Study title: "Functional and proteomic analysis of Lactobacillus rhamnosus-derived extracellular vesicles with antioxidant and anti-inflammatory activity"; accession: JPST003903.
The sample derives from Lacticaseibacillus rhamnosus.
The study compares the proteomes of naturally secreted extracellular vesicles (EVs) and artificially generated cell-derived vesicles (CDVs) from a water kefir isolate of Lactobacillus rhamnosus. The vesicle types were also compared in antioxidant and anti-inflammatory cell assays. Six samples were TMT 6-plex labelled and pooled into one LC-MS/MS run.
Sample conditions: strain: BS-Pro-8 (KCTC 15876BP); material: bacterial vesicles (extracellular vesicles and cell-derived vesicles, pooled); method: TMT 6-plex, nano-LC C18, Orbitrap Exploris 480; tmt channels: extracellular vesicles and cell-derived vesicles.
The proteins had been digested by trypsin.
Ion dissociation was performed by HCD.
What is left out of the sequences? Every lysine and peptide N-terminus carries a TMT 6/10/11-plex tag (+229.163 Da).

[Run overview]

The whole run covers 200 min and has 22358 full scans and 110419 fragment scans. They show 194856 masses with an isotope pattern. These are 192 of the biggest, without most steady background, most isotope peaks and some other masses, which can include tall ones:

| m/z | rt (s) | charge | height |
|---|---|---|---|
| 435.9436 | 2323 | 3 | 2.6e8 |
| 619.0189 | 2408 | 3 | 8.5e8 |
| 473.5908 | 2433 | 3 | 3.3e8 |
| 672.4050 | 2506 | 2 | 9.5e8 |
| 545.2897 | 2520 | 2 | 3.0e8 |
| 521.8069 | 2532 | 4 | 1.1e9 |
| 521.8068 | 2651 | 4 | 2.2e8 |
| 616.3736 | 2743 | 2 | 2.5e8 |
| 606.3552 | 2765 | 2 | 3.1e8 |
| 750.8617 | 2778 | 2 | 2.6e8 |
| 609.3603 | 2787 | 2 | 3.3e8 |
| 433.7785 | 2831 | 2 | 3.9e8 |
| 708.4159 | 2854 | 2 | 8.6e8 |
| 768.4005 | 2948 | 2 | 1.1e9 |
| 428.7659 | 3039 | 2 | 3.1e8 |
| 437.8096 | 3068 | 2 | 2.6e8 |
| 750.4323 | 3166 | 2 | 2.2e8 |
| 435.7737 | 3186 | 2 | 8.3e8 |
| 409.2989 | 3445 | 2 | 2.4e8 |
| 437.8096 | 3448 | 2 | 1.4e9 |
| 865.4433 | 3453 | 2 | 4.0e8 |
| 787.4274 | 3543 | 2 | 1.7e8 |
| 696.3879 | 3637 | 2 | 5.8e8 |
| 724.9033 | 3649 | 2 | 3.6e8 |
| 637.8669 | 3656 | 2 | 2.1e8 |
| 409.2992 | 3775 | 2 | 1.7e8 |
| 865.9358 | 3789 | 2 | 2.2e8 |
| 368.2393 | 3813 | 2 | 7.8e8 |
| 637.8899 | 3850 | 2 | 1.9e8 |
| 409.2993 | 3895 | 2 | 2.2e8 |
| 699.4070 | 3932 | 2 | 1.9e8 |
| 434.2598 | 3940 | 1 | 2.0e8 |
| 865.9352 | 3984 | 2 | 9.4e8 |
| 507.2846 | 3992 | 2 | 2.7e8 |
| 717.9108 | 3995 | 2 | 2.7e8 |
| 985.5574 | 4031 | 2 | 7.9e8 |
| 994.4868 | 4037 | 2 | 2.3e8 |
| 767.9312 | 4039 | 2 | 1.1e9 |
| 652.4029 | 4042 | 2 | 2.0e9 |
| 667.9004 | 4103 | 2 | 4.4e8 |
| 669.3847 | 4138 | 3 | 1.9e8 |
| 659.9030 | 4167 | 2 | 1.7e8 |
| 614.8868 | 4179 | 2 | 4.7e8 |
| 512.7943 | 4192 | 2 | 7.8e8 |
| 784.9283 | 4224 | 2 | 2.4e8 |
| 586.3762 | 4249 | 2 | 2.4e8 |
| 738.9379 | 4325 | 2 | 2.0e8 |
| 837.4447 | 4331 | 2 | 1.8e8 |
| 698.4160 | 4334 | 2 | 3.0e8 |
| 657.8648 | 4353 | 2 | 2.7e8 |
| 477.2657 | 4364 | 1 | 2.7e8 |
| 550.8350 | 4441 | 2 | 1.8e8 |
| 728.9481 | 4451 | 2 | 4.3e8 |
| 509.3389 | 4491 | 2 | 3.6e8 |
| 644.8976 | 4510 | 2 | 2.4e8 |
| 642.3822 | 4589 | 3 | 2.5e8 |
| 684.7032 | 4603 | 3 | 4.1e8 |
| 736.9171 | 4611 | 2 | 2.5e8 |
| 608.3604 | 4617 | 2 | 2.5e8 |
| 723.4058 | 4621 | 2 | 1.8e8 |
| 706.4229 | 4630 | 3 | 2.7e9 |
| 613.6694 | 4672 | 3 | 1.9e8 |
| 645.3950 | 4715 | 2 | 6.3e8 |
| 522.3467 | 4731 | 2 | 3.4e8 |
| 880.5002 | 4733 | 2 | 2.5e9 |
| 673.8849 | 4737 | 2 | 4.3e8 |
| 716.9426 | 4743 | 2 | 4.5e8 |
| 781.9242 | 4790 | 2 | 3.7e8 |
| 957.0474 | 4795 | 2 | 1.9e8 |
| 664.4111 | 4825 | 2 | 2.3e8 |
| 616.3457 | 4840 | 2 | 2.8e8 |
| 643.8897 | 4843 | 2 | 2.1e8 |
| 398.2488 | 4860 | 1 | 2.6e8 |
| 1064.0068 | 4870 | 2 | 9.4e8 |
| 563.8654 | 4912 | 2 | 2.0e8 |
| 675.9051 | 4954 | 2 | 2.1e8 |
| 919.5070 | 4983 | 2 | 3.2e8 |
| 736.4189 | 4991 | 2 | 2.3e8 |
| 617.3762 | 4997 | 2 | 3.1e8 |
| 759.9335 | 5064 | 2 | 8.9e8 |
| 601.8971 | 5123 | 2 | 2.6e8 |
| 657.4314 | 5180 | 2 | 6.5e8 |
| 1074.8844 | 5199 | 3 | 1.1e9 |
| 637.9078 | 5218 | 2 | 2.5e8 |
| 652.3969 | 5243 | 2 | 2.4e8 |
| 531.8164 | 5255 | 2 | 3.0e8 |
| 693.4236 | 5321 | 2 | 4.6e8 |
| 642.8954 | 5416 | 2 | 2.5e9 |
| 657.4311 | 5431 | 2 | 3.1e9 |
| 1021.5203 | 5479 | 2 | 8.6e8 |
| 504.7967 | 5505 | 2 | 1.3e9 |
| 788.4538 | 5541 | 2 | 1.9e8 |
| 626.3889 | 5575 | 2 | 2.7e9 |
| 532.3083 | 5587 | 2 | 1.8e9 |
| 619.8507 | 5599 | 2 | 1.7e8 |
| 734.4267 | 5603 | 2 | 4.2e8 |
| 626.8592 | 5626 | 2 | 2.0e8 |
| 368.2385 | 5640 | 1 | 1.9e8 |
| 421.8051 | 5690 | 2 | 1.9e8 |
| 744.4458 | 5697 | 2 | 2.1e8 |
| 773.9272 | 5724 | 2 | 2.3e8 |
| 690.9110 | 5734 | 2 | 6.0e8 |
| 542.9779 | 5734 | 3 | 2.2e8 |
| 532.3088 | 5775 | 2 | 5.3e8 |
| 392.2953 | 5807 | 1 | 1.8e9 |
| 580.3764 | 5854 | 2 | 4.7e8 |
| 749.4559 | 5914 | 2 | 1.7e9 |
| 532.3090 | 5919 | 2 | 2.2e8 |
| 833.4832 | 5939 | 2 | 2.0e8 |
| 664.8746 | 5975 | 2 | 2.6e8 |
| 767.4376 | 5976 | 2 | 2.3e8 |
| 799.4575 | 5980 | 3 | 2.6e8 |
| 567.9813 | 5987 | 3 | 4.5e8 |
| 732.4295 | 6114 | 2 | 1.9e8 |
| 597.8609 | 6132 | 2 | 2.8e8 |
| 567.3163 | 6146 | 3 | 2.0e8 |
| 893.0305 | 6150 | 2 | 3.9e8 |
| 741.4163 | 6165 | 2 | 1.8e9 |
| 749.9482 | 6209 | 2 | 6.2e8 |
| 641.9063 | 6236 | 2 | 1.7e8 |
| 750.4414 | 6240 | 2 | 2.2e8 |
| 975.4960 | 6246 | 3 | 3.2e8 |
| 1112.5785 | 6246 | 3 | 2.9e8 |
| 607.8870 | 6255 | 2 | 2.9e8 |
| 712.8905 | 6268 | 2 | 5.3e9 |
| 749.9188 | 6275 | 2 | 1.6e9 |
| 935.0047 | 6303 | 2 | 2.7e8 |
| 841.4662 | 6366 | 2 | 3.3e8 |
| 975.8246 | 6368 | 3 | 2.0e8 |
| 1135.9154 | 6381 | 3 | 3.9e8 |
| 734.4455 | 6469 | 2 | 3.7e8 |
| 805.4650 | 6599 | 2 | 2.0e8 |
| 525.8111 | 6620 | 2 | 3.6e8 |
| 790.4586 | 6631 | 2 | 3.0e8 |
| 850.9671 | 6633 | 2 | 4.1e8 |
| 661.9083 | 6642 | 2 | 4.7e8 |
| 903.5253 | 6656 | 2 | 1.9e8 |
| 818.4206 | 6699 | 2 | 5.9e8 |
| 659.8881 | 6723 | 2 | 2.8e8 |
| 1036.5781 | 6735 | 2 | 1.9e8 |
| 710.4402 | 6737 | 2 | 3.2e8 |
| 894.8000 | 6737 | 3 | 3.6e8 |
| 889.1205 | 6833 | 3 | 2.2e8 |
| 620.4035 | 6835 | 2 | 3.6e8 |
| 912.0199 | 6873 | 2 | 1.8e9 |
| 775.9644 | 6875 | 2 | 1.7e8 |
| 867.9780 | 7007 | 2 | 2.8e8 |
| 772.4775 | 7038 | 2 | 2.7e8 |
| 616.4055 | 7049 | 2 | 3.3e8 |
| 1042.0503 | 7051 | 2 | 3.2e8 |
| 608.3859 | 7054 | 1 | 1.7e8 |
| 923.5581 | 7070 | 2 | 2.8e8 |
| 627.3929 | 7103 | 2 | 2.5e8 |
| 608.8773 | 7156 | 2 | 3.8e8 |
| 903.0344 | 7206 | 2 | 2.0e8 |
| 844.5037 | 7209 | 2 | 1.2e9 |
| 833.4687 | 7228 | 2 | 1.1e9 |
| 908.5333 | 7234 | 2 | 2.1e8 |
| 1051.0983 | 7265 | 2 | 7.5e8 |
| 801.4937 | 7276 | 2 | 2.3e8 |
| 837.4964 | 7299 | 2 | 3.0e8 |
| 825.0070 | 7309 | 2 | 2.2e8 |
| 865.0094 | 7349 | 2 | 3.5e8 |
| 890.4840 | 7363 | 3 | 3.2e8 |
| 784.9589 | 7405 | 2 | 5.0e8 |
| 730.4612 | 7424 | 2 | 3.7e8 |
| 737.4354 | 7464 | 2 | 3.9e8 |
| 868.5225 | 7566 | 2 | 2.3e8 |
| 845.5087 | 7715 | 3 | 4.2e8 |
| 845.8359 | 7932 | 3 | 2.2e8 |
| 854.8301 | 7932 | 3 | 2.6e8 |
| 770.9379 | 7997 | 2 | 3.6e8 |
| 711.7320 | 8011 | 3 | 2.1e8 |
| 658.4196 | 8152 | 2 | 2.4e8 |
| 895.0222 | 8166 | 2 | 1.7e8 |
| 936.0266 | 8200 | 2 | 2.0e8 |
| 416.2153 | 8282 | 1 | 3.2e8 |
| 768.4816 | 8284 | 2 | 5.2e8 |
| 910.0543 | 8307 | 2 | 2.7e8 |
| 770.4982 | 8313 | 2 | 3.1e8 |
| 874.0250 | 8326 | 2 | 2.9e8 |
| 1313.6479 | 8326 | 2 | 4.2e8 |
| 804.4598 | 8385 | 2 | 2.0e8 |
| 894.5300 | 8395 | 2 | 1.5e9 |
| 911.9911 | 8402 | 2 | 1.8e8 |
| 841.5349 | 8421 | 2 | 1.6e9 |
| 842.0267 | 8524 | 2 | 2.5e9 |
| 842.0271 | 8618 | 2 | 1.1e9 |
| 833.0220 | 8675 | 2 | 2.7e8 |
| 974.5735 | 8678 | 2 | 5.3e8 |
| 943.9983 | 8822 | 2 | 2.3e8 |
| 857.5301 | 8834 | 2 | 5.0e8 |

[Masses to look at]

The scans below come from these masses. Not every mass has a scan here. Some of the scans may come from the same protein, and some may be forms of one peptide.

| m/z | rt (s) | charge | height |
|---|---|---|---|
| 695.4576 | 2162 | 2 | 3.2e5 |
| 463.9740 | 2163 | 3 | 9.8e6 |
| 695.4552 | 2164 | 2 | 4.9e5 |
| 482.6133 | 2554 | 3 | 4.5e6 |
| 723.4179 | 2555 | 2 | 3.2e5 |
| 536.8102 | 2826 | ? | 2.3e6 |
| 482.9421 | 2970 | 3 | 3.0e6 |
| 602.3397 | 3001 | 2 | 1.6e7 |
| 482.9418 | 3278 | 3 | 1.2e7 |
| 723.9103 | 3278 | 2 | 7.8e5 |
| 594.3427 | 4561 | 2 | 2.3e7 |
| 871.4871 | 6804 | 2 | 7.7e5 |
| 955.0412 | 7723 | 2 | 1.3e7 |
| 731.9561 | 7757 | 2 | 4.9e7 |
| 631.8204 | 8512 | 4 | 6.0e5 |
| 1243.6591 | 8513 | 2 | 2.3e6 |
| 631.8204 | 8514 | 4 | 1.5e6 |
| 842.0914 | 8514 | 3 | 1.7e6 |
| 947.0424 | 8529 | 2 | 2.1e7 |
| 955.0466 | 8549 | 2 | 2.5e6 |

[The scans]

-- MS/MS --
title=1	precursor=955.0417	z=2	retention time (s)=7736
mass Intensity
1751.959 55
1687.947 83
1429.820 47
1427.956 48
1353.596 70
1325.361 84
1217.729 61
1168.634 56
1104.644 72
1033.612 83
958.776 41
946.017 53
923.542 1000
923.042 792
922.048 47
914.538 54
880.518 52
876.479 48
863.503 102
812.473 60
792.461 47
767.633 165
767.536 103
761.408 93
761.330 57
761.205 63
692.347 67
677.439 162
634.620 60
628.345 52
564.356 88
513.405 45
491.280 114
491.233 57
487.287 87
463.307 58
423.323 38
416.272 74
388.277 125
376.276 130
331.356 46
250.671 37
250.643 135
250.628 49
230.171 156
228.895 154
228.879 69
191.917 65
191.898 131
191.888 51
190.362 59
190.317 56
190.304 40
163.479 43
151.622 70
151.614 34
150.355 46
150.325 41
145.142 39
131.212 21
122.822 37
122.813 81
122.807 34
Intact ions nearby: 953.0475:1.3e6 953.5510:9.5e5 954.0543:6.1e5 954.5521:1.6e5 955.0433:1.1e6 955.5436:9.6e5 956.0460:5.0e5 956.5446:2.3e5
Assigned peaks:
* 230.171 = cleaved tag
* 376.276 = y1
* 388.277 = a2
* 416.272 = b2
* 463.307 = y2
* 564.356 = y3
* 628.345 = b4-CH4SO
* 677.439 = y4
* 692.347 = b4
* 792.461 = y5
* 812.473 = b6-CH4SO
* 863.503 = y6
* 923.042 = prec-CH4SO++
* 923.542 = prec-CH4SO++ isotope
* 1033.612 = y8
* 1104.644 = y9
* 1168.634 = b10-CH4SO
* 1217.729 = y10
Assignment: SVM(+15.99)ELAGIADITSK (99%)
Protein: Small ribosomal subunit protein uS5 (rpsE, A0A2A5L336)

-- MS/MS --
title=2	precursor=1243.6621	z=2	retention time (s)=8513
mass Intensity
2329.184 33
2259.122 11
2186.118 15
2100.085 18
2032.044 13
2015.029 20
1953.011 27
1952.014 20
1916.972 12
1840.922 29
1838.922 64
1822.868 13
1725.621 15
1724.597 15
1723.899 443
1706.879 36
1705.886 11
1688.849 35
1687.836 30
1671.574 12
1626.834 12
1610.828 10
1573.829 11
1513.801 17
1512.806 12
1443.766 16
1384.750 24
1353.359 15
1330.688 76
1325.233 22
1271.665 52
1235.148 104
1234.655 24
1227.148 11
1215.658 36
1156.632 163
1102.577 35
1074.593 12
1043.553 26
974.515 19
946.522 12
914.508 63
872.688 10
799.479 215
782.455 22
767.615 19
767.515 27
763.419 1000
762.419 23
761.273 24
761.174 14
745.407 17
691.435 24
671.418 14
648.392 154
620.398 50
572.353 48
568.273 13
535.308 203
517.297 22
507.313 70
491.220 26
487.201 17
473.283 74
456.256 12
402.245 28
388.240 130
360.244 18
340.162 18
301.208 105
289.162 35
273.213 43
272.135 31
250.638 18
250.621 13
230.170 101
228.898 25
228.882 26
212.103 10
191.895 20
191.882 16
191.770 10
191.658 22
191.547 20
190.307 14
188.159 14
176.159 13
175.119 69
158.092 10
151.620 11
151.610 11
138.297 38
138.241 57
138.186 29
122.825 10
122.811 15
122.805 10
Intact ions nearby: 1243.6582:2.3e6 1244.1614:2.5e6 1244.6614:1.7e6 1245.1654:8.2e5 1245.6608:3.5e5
Assigned peaks:
* 158.092 = y1-NH3
* 175.119 = y1
* 212.103 = internal-PN
* 230.170 = cleaved tag
* 272.135 = y2-NH3
* 273.213 = a1
* 289.162 = y2
* 301.208 = b1
* 340.162 = internal-PNQ
* 360.244 = a2
* 388.240 = b2
* 402.245 = y3
* 456.256 = y4-NH3
* 473.283 = y4
* 507.313 = a3
* 517.297 = b3-H2O
* 535.308 = b3
* 568.273 = internal-PNQLD
* 572.353 = y5
* 620.398 = a4
* 648.392 = b4
* 671.418 = y6
* 745.407 = b5-H2O
* 763.419 = b5
* 782.455 = y7-NH3
* 799.479 = y7
* 914.508 = y8
* 946.522 = a7
* 974.515 = b7
* 1043.553 = y9
* 1102.577 = b8
* 1156.632 = y10
* 1215.658 = b9
* 1234.655 = prec-H2O++
* 1235.148 = prec-NH3++
* 1271.665 = y11
* 1330.688 = b10
* 1384.750 = y12
* 1443.766 = b11
* 1512.806 = y13
* 1513.801 = y13 isotope
* 1626.834 = y14
* 1687.836 = b13
* 1688.849 = b13 isotope
* 1705.886 = y15-H2O
* 1706.879 = y15-NH3
* 1723.899 = y15
* 1838.922 = y16
* 1952.014 = y17
* 1953.011 = y17 isotope
* 2186.118 = y19
Assignment: ASFIDPNQLDLEDQVVAINR (99%)
Protein: Small ribosomal subunit protein uS5 (rpsE, A0A2A5L336)

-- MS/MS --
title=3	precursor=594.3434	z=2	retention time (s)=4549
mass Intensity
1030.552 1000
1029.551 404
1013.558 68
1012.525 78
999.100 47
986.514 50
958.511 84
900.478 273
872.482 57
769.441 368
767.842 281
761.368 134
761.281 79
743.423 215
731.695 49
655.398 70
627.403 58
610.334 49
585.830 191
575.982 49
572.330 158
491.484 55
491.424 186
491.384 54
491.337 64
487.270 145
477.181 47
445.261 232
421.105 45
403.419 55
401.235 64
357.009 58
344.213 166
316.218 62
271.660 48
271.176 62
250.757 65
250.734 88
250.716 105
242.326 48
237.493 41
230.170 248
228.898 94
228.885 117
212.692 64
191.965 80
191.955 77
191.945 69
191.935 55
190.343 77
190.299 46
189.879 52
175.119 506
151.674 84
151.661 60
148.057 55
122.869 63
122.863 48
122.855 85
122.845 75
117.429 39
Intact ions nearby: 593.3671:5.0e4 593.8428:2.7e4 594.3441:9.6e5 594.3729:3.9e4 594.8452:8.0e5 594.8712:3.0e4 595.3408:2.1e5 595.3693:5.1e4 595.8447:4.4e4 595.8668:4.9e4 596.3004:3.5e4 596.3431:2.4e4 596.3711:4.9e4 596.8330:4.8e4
Assigned peaks:
* 175.119 = y1
* 230.170 = cleaved tag
* 271.176 = y2-NH3
* 316.218 = a1
* 344.213 = b1
* 401.235 = y3-H2O
* 445.261 = b2
* 585.830 = prec-NH3++
* 627.403 = a4
* 655.398 = b4
* 743.423 = y6
* 769.441 = b5
* 872.482 = a6
* 900.478 = b6
* 1013.558 = b7
Assignment: NTPINMIR (95%)
Protein: Small ribosomal subunit protein uS5 (rpsE, A0A2A5L336)

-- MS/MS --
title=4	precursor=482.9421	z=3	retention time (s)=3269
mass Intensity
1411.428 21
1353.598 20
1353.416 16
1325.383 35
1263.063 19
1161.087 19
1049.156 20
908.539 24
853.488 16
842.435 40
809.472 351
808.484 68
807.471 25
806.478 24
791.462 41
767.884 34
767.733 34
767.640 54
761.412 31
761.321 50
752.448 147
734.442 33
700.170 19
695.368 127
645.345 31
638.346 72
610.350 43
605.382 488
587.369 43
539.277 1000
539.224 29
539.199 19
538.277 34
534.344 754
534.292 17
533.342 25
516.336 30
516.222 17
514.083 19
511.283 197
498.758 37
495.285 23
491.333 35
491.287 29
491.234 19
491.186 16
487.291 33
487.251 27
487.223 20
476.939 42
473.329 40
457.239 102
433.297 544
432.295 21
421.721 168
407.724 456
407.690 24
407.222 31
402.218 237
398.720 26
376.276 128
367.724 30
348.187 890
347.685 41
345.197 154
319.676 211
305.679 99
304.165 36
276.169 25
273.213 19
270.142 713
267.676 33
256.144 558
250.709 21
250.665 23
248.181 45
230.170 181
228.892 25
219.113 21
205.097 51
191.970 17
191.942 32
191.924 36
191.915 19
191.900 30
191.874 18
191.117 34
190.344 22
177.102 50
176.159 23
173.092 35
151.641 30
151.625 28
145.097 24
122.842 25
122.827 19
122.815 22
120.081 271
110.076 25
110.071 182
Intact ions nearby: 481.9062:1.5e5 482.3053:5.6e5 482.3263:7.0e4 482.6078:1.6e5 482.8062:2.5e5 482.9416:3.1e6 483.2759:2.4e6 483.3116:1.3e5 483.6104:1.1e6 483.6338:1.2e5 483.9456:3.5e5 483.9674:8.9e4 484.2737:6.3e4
Assigned peaks:
* 110.071 = Imm-H
* 120.081 = Imm-F
* 145.097 = internal-AT-CO
* 173.092 = internal-AT
* 177.102 = internal-GF-CO
* 191.117 = internal-FA-CO
* 205.097 = internal-GF
* 219.113 = internal-FA
* 230.170 = cleaved tag
* 267.676 = y3++
* 270.142 = b3++
* 304.165 = internal-VGF
* 319.676 = b4++
* 345.197 = b1
* 348.187 = b5++
* 367.724 = y5-H2O++
* 376.276 = y1
* 402.218 = b2
* 421.721 = b6++
* 433.297 = y2
* 457.239 = b7++
* 476.939 = prec-H2O+++
* 498.758 = b8-H2O++
* 511.283 = a3
* 516.336 = y3-H2O
* 534.344 = y3
* 539.277 = b3
* 587.369 = y4-H2O
* 605.382 = y4
* 610.350 = a4
* 638.346 = b4
* 695.368 = b5
* 734.442 = y5-H2O
* 752.448 = y5
* 791.462 = y6-H2O
* 809.472 = y6
* 842.435 = b6
* 908.539 = y7
Assignment: N(+0.98)GHVGFATGK (99%)
Protein: Small ribosomal subunit protein uS5 (rpsE, A0A2A5L336)

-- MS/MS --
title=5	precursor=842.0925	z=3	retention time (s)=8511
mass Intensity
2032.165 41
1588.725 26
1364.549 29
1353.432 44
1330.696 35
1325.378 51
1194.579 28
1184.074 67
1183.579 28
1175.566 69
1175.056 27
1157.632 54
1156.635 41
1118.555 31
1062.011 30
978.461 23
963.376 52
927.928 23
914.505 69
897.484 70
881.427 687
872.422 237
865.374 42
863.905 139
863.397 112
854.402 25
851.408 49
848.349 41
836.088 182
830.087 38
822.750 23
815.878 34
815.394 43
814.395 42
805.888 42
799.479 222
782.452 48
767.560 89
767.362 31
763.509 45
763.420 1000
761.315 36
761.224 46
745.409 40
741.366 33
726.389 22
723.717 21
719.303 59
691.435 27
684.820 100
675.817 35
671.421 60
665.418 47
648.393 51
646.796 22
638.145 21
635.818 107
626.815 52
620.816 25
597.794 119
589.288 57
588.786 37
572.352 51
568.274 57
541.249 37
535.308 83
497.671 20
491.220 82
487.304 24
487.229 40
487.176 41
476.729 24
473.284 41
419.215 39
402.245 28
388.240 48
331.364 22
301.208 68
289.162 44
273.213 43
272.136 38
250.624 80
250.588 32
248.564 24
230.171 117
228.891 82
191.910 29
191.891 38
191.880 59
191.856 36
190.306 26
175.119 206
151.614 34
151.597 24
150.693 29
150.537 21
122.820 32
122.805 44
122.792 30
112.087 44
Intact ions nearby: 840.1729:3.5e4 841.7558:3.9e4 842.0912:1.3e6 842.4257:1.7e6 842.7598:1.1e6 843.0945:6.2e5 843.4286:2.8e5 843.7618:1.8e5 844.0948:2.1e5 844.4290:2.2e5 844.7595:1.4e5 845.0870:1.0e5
Against scan 2, the neutral mass is about 37.95 Da heavier. Shared peaks include scan 2's y1, y2, y3, y4, y5, y6, y7 and y8. Shifted by that mass: scan 2's y10 to 1194.579.
Assigned peaks:
* 112.087 = Imm-R-NH3
* 175.119 = y1
* 230.171 = cleaved tag
* 272.136 = y2-NH3
* 273.213 = a1
* 289.162 = y2
* 301.208 = b1
* 388.240 = b2
* 402.245 = y3
* 473.284 = y4
* 535.308 = b3
* 541.249 = y9++
* 568.274 = internal-PNQLD
* 572.352 = y5
* 588.786 = y10-H2O++
* 597.794 = y10++
* 646.796 = y11-NH3++
* 648.393 = b4
* 671.421 = y6
* 745.409 = b5-H2O
* 763.420 = b5
* 767.362 = y13-NH3++
* 782.452 = y7-NH3
* 799.479 = y7
* 836.088 = prec-H2O+++
* 872.422 = y15-H2O++
* 881.427 = y15++
* 897.484 = y8-NH3
* 914.505 = y8
* 1194.579 = y10
* 1330.696 = b10
Assignment: ASFIDPNQLDLEDQVVAINR and a calcium ion in place of two protons (+37.947 Da), position not fixed by the fragments (90%)
Protein: Small ribosomal subunit protein uS5 (rpsE, A0A2A5L336)

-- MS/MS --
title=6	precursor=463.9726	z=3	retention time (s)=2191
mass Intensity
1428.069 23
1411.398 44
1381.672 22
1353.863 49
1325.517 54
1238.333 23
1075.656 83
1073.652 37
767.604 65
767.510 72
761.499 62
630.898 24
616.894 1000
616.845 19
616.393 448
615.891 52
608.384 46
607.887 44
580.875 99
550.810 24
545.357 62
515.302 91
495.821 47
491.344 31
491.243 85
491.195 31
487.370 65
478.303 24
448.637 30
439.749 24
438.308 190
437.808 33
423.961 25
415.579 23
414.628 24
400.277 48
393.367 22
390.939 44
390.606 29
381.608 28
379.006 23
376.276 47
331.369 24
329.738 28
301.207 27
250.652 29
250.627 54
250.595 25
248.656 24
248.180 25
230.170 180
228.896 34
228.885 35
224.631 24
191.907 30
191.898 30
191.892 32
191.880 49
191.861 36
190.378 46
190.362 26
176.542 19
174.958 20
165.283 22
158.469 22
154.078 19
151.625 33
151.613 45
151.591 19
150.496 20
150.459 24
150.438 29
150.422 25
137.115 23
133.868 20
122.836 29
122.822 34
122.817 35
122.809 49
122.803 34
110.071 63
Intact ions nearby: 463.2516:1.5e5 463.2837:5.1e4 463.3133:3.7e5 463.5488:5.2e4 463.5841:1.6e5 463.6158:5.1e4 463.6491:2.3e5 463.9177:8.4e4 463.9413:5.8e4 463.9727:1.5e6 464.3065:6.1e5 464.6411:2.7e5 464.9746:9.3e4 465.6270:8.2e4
Assigned peaks:
* 230.170 = cleaved tag
* 301.207 = b1
* 376.276 = y1
* 400.277 = b2
* 438.308 = y4++
* 495.821 = y5++
* 515.302 = b3
* 545.357 = y6++
Assignment: AVDAAKK (90%)
Protein: Small ribosomal subunit protein uS5 (rpsE, A0A2A5L336)

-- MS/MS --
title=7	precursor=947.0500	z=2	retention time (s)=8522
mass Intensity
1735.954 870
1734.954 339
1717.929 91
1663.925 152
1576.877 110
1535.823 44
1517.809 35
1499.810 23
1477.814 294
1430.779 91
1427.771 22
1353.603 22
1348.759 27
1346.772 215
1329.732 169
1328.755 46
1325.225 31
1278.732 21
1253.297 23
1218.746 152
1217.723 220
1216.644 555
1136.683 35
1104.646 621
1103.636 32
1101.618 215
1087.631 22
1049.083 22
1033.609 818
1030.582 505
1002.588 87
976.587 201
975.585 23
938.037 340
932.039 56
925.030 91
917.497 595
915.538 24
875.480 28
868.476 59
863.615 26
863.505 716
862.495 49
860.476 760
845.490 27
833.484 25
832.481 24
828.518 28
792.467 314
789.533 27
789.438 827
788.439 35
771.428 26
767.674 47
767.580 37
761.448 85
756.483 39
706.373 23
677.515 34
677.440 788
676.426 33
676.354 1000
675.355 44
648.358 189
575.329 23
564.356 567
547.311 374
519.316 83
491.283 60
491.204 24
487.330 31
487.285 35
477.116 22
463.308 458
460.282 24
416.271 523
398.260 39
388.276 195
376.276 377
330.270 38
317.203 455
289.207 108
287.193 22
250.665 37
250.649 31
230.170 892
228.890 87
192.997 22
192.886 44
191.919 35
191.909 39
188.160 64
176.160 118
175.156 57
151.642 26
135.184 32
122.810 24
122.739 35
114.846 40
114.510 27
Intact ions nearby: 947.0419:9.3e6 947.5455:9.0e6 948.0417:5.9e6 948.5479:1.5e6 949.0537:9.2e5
Relative to scan 1, the neutral mass is about 15.98 Da lighter. The peaks in common include scan 1's y2, y3, y4, y5, y6, y8, y9 and y10. Shifted by that mass: that scan's b4 to 676.354.
Assigned peaks:
* 230.170 = cleaved tag
* 289.207 = a1
* 317.203 = b1
* 376.276 = y1
* 388.276 = a2
* 398.260 = b2-H2O
* 416.271 = b2
* 463.308 = y2
* 519.316 = a3
* 547.311 = b3
* 564.356 = y3
* 648.358 = a4
* 676.354 = b4
* 677.440 = y4
* 761.448 = a5
* 771.428 = b5-H2O
* 789.438 = b5
* 792.467 = y5
* 832.481 = a6
* 833.484 = a6 isotope
* 845.490 = y6-H2O
* 860.476 = b6
* 863.505 = y6
* 917.497 = b7
* 938.037 = prec-H2O++
* 976.587 = y7
* 1002.588 = a8
* 1030.582 = b8
* 1033.609 = y8
* 1101.618 = b9
* 1104.646 = y9
* 1216.644 = b10
* 1217.723 = y10
* 1328.755 = y11-H2O
* 1329.732 = b11
* 1346.772 = y11
* 1430.779 = b12
* 1477.814 = y12
* 1499.810 = b13-H2O
* 1517.809 = b13
* 1576.877 = y13
Assignment: SVMELAGIADITSK (90%)
Protein: Small ribosomal subunit protein uS5 (rpsE, A0A2A5L336)

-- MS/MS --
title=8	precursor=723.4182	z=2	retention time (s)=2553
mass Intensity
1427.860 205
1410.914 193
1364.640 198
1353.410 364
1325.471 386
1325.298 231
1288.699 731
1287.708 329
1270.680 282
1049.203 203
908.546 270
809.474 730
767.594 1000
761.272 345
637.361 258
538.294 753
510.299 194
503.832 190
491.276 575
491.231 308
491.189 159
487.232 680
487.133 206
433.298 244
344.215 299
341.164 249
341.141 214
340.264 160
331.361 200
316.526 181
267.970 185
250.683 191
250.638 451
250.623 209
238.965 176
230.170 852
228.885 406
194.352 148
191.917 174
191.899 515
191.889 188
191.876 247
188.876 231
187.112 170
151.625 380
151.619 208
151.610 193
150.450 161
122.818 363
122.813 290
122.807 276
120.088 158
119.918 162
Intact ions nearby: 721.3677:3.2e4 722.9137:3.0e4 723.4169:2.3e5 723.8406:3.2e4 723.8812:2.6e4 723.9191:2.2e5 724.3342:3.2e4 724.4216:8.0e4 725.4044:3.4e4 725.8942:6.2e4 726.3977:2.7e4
Relative to scan 4, this peptide measures about 0.98 Da lighter. Recurring here: that scan's y2, y6 and y7. Shifted by that mass: that scan's b1 to 344.215, b3 to 538.294, b4 to 637.361.
Assigned peaks:
* 230.170 = cleaved tag
* 344.215 = b1
* 433.298 = y2
* 510.299 = a3
* 538.294 = b3
* 637.361 = b4
* 809.474 = y6
* 908.546 = y7
Assignment: NGHVGFATGK (90%)
Protein: Small ribosomal subunit protein uS5 (rpsE, A0A2A5L336)

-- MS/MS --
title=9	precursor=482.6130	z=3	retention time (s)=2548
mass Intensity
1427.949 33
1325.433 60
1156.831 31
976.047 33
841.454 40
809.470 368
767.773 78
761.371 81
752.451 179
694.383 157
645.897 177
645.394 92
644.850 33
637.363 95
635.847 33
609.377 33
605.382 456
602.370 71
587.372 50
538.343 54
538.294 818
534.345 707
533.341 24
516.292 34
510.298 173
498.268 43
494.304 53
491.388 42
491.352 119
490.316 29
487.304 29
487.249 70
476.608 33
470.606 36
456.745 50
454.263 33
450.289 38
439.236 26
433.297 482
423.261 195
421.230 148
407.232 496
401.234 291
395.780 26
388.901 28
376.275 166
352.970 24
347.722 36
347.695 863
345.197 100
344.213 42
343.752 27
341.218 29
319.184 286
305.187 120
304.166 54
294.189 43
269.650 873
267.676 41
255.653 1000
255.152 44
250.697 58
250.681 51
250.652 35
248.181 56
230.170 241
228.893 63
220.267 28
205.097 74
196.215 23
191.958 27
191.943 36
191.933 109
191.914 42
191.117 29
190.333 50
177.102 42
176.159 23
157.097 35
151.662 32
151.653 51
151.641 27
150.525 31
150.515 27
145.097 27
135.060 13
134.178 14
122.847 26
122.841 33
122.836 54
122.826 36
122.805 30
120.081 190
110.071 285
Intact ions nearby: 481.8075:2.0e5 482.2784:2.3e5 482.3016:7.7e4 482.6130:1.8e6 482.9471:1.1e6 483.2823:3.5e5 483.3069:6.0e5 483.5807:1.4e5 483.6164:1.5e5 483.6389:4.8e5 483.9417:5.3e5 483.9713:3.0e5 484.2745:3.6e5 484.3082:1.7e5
The same neutral mass as scan 8, at another charge and at about the same time. The peaks in common include scan 8's b1, b3, b4, y2 and y6.
Assigned peaks:
* 110.071 = Imm-H
* 120.081 = Imm-F
* 157.097 = internal-VG
* 177.102 = internal-GF-CO
* 205.097 = internal-GF
* 230.170 = cleaved tag
* 267.676 = y3++
* 269.650 = b3++
* 294.189 = y4-H2O++
* 304.166 = internal-VGF
* 319.184 = b4++
* 344.213 = b1
* 347.695 = b5++
* 376.275 = y1
* 401.234 = b2
* 421.230 = b6++
* 433.297 = y2
* 456.745 = b7++
* 476.608 = prec-H2O+++
* 498.268 = b8-H2O++
* 510.298 = a3
* 534.345 = y3
* 538.294 = b3
* 587.372 = y4-H2O
* 605.382 = y4
* 637.363 = b4
* 694.383 = b5
* 752.451 = y5
* 809.470 = y6
* 841.454 = b6
Assignment: NGHVGFATGK (99%)
Protein: Small ribosomal subunit protein uS5 (rpsE, A0A2A5L336)

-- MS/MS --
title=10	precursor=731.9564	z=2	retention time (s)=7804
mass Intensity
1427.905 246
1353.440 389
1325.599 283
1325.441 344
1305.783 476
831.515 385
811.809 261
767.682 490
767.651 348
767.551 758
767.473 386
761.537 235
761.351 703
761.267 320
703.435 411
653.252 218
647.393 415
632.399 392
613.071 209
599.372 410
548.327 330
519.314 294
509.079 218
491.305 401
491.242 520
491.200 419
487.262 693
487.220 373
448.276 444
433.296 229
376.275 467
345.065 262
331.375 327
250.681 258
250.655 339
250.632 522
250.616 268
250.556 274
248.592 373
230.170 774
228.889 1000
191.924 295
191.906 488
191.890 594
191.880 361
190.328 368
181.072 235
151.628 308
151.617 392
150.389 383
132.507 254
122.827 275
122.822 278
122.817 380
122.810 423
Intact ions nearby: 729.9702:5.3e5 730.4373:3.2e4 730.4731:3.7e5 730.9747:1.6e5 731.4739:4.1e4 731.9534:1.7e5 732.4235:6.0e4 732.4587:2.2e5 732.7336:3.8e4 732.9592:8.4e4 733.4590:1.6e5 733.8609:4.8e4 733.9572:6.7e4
Assigned peaks:
* 230.170 = cleaved tag
* 376.275 = y1
* 448.276 = b2
* 491.305 = y2
* 519.314 = b3
* 548.327 = y3
* 632.399 = b4
* 647.393 = y4
* 703.435 = b5
* 831.515 = y6
Assignment: FAAIAIVGDK (99%)
Protein: Small ribosomal subunit protein uS5 (rpsE, A0A2A5L336)

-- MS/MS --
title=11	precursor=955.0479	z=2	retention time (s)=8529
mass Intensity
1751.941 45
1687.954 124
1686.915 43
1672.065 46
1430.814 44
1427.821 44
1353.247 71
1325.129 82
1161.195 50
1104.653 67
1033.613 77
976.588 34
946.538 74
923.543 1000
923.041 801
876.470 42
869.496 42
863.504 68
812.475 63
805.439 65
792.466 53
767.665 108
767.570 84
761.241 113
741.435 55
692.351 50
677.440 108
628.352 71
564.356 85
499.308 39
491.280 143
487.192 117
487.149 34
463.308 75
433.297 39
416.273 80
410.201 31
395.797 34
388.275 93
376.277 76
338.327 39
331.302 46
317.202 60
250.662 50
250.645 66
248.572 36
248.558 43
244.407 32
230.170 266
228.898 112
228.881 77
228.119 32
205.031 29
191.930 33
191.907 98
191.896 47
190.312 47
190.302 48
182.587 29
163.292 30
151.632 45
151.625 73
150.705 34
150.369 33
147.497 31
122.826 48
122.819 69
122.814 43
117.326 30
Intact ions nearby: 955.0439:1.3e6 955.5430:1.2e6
Same precursor as scan 1, but 13 min later. Recurring here: that scan's y1, y2, y3, y4, y5, y6, y8 and y9.
Assigned peaks:
* 230.170 = cleaved tag
* 317.202 = b1
* 376.277 = y1
* 388.275 = a2
* 416.273 = b2
* 463.308 = y2
* 499.308 = b3-CH4SO
* 564.356 = y3
* 628.352 = b4-CH4SO
* 677.440 = y4
* 692.351 = b4
* 741.435 = b5-CH4SO
* 792.466 = y5
* 805.439 = b5
* 812.475 = b6-CH4SO
* 863.504 = y6
* 869.496 = b7-CH4SO
* 876.470 = b6
* 923.041 = prec-CH4SO++
* 923.543 = prec-CH4SO++ isotope
* 976.588 = y7
* 1033.613 = y8
* 1104.653 = y9
Assignment: SVM(+15.99)ELAGIADITSK (90%)
Protein: Small ribosomal subunit protein uS5 (rpsE, A0A2A5L336)

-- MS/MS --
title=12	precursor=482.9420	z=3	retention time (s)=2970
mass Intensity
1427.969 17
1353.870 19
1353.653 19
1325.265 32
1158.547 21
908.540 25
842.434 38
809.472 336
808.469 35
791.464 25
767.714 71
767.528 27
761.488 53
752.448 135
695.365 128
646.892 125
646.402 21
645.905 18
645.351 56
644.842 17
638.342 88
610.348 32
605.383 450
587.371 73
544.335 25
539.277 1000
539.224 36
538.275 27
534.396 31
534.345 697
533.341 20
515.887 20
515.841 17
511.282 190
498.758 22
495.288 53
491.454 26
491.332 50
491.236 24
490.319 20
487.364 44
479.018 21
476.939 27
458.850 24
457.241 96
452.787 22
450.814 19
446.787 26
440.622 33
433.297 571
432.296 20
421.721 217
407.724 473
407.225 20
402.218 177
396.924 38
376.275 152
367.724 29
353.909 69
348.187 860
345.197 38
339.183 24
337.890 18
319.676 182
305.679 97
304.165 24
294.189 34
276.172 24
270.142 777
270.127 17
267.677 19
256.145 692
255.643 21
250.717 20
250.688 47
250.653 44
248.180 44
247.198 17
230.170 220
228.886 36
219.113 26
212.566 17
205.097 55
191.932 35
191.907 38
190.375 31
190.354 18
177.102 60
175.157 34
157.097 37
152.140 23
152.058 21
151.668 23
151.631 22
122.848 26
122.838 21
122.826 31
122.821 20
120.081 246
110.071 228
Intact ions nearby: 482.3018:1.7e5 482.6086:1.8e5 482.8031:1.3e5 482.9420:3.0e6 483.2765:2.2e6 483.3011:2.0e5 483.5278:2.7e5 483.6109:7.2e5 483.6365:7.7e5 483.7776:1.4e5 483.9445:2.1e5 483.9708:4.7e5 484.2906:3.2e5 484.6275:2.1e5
The same precursor as scan 4, but 5 min earlier. The peaks in common include that scan's y1, y2, y3, y3++, y4, y5, y6 and y7.
Assigned peaks:
* 110.071 = Imm-H
* 120.081 = Imm-F
* 157.097 = internal-VG
* 177.102 = internal-GF-CO
* 205.097 = internal-GF
* 219.113 = internal-FA
* 230.170 = cleaved tag
* 267.677 = y3++
* 270.142 = b3++
* 294.189 = y4-H2O++
* 304.165 = internal-VGF
* 319.676 = b4++
* 339.183 = b5-H2O++
* 345.197 = b1
* 348.187 = b5++
* 367.724 = y5-H2O++
* 376.275 = y1
* 402.218 = b2
* 421.721 = b6++
* 433.297 = y2
* 457.241 = b7++
* 476.939 = prec-H2O+++
* 498.758 = b8-H2O++
* 511.282 = a3
* 534.345 = y3
* 539.277 = b3
* 587.371 = y4-H2O
* 605.383 = y4
* 610.348 = a4
* 638.342 = b4
* 695.365 = b5
* 752.448 = y5
* 791.464 = y6-H2O
* 809.472 = y6
* 842.434 = b6
* 908.540 = y7
Assignment: N(+0.98)GHVGFATGK (99%)
Protein: Small ribosomal subunit protein uS5 (rpsE, A0A2A5L336)

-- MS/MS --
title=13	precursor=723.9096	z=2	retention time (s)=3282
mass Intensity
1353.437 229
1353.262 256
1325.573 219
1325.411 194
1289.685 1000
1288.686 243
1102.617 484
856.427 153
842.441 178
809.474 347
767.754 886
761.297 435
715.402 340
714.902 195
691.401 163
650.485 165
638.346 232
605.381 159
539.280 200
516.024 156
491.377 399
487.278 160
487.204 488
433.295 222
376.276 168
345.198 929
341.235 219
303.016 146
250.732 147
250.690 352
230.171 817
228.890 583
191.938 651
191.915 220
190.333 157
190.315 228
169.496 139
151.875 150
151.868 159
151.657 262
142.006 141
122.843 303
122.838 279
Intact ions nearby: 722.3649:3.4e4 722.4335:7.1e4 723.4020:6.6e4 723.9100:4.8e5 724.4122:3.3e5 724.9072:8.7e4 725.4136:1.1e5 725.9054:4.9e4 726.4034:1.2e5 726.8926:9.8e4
Same neutral mass as scan 4, at another charge and at about the same time. The peaks in common include scan 4's b1, b3, b4, b6, y1, y2, y4 and y6.
Assigned peaks:
* 230.171 = cleaved tag
* 345.198 = b1
* 376.276 = y1
* 433.295 = y2
* 539.280 = b3
* 605.381 = y4
* 638.346 = b4
* 714.902 = prec-H2O++
* 715.402 = prec-NH3++
* 809.474 = y6
* 842.441 = b6
* 1102.617 = y9
Assignment: N(+0.98)GHVGFATGK (99%)
Protein: Small ribosomal subunit protein uS5 (rpsE, A0A2A5L336)

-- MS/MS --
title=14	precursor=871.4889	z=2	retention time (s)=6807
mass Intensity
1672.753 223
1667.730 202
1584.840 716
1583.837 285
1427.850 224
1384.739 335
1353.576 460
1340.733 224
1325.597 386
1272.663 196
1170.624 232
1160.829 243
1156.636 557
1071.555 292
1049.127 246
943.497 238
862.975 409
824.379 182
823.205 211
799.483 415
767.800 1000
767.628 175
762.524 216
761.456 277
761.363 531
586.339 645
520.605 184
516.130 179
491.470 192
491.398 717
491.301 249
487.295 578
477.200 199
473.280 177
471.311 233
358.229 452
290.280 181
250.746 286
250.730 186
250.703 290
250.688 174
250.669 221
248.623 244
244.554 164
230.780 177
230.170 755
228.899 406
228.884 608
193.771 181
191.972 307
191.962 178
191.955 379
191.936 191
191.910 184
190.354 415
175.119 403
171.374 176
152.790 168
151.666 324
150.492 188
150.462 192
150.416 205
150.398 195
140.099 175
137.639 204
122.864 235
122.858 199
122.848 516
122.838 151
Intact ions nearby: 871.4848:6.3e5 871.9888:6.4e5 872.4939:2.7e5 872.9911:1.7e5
Relative to scan 2, this peptide measures about 744.35 Da lighter. Shared peaks include scan 2's y1, y4, y7, y10 and y12. Shifted by that mass: scan 2's b8 to 358.229 (b1 here), b9 to 471.311 (b2 here), b10 to 586.339 (b3 here), b13 to 943.497 (b6 here).
Assigned peaks:
* 175.119 = y1
* 230.170 = cleaved tag
* 358.229 = b1
* 471.311 = b2
* 473.280 = y4
* 586.339 = b3
* 799.483 = y7
* 862.975 = prec-NH3++
* 943.497 = b6
* 1071.555 = b7
* 1156.636 = y10
* 1170.624 = b8
* 1340.733 = b10
* 1384.739 = y12
Assignment: QLDLEDQVVAINR (99%)
Protein: Small ribosomal subunit protein uS5 (rpsE, A0A2A5L336)

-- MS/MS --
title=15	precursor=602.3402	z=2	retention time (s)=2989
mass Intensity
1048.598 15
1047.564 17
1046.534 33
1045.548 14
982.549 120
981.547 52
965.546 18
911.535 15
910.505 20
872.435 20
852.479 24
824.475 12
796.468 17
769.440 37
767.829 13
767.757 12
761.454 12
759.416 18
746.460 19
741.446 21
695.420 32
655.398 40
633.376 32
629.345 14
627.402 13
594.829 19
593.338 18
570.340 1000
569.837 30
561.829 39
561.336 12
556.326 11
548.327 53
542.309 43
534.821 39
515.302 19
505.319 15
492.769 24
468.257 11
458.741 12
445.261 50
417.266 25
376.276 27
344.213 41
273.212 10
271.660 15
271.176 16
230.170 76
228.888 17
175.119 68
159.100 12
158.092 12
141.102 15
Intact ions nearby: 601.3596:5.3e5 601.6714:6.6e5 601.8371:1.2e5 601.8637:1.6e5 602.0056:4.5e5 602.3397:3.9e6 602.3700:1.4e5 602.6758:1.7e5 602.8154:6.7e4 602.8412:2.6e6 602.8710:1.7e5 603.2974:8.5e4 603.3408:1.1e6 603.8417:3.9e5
Relative to scan 3, this peptide measures about 15.99 Da heavier. The peaks in common include scan 3's b1, b2, b4, b5 and y1. Shifted by that mass: that scan's y6 to 759.416.
Assigned peaks:
* 158.092 = y1-NH3
* 175.119 = y1
* 230.170 = cleaved tag
* 271.176 = y2-NH3
* 344.213 = b1
* 417.266 = a2
* 445.261 = b2
* 542.309 = b3
* 570.340 = prec-CH4SO++
* 593.338 = prec-H2O++
* 627.402 = a4
* 655.398 = b4
* 695.420 = y6-CH4SO
* 741.446 = a5
* 759.416 = y6
* 769.440 = b5
* 796.468 = y7-CH4SO
* 852.479 = b6-CH4SO
Assignment: NTPINM(+15.99)IR (99%)
Protein: Small ribosomal subunit protein uS5 (rpsE, A0A2A5L336)

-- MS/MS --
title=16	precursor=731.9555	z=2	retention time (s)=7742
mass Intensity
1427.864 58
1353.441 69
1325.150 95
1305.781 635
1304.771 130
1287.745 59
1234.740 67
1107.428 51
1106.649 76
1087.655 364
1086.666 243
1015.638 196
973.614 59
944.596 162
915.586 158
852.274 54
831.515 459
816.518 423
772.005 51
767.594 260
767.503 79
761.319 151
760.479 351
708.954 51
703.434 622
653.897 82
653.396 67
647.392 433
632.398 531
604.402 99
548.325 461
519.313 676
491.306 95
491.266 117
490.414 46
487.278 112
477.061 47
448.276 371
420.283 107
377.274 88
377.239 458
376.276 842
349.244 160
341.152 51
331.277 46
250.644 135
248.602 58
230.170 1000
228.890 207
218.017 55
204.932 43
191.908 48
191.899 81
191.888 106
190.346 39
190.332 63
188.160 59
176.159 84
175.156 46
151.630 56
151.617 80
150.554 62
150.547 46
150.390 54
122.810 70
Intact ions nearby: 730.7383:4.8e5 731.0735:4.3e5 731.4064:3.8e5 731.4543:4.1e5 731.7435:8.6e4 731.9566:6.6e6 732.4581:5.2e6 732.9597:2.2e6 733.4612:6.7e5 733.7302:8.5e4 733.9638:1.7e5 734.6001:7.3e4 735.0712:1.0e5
The same precursor as scan 10. Recurring here: that scan's b3, b4, b5, y1, y2, y3, y4 and y6.
Assigned peaks:
* 230.170 = cleaved tag
* 349.244 = a1
* 376.276 = y1
* 377.239 = b1
* 420.283 = a2
* 448.276 = b2
* 491.306 = y2
* 519.313 = b3
* 548.325 = y3
* 604.402 = a4
* 632.398 = b4
* 647.392 = y4
* 703.434 = b5
* 760.479 = y5
* 816.518 = b6
* 831.515 = y6
* 915.586 = b7
* 944.596 = y7
* 1015.638 = y8
* 1086.666 = y9
Assignment: FAAIAIVGDK (99%)
Protein: Small ribosomal subunit protein uS5 (rpsE, A0A2A5L336)

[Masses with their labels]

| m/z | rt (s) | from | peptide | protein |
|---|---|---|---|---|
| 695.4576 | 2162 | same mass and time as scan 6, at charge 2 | AVDAAKK | rpsE |
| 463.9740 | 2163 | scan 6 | AVDAAKK | rpsE |
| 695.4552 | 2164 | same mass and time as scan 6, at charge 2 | AVDAAKK | rpsE |
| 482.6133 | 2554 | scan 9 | NGHVGFATGK | rpsE |
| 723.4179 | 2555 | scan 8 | NGHVGFATGK | rpsE |
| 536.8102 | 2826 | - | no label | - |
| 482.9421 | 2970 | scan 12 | N(+0.98)GHVGFATGK | rpsE |
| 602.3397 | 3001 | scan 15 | NTPINM(+15.99)IR | rpsE |
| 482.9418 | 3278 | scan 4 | N(+0.98)GHVGFATGK | rpsE |
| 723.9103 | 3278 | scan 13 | N(+0.98)GHVGFATGK | rpsE |
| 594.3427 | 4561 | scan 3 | NTPINMIR | rpsE |
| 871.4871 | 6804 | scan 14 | QLDLEDQVVAINR | rpsE |
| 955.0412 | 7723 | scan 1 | SVM(+15.99)ELAGIADITSK | rpsE |
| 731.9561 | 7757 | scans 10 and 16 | FAAIAIVGDK | rpsE |
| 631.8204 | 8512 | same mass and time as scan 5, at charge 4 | ASFIDPNQLDLEDQVVAINR + a calcium ion in place of two protons (+37.947 Da) (site open) | rpsE |
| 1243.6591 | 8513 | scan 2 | ASFIDPNQLDLEDQVVAINR | rpsE |
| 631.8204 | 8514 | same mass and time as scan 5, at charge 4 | ASFIDPNQLDLEDQVVAINR, carrying a calcium ion in place of two protons (+37.947 Da) at an undetermined site | rpsE |
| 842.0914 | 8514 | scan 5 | ASFIDPNQLDLEDQVVAINR and a calcium ion in place of two protons (+37.947 Da), position not fixed by the fragments | rpsE |
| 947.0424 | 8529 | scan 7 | SVMELAGIADITSK | rpsE |
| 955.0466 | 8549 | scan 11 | SVM(+15.99)ELAGIADITSK | rpsE |

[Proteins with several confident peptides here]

- Scans 1, 2, 3, 4, 5, 6, 7, 8, 9, 10, 11, 12, 13, 14, 15 and 16: 7 peptides of Small ribosomal subunit protein uS5 (rpsE, A0A2A5L336). These scans cover residues 2-21, 34-53, 64-70, 114-127 and 132-139 of its 167 residues.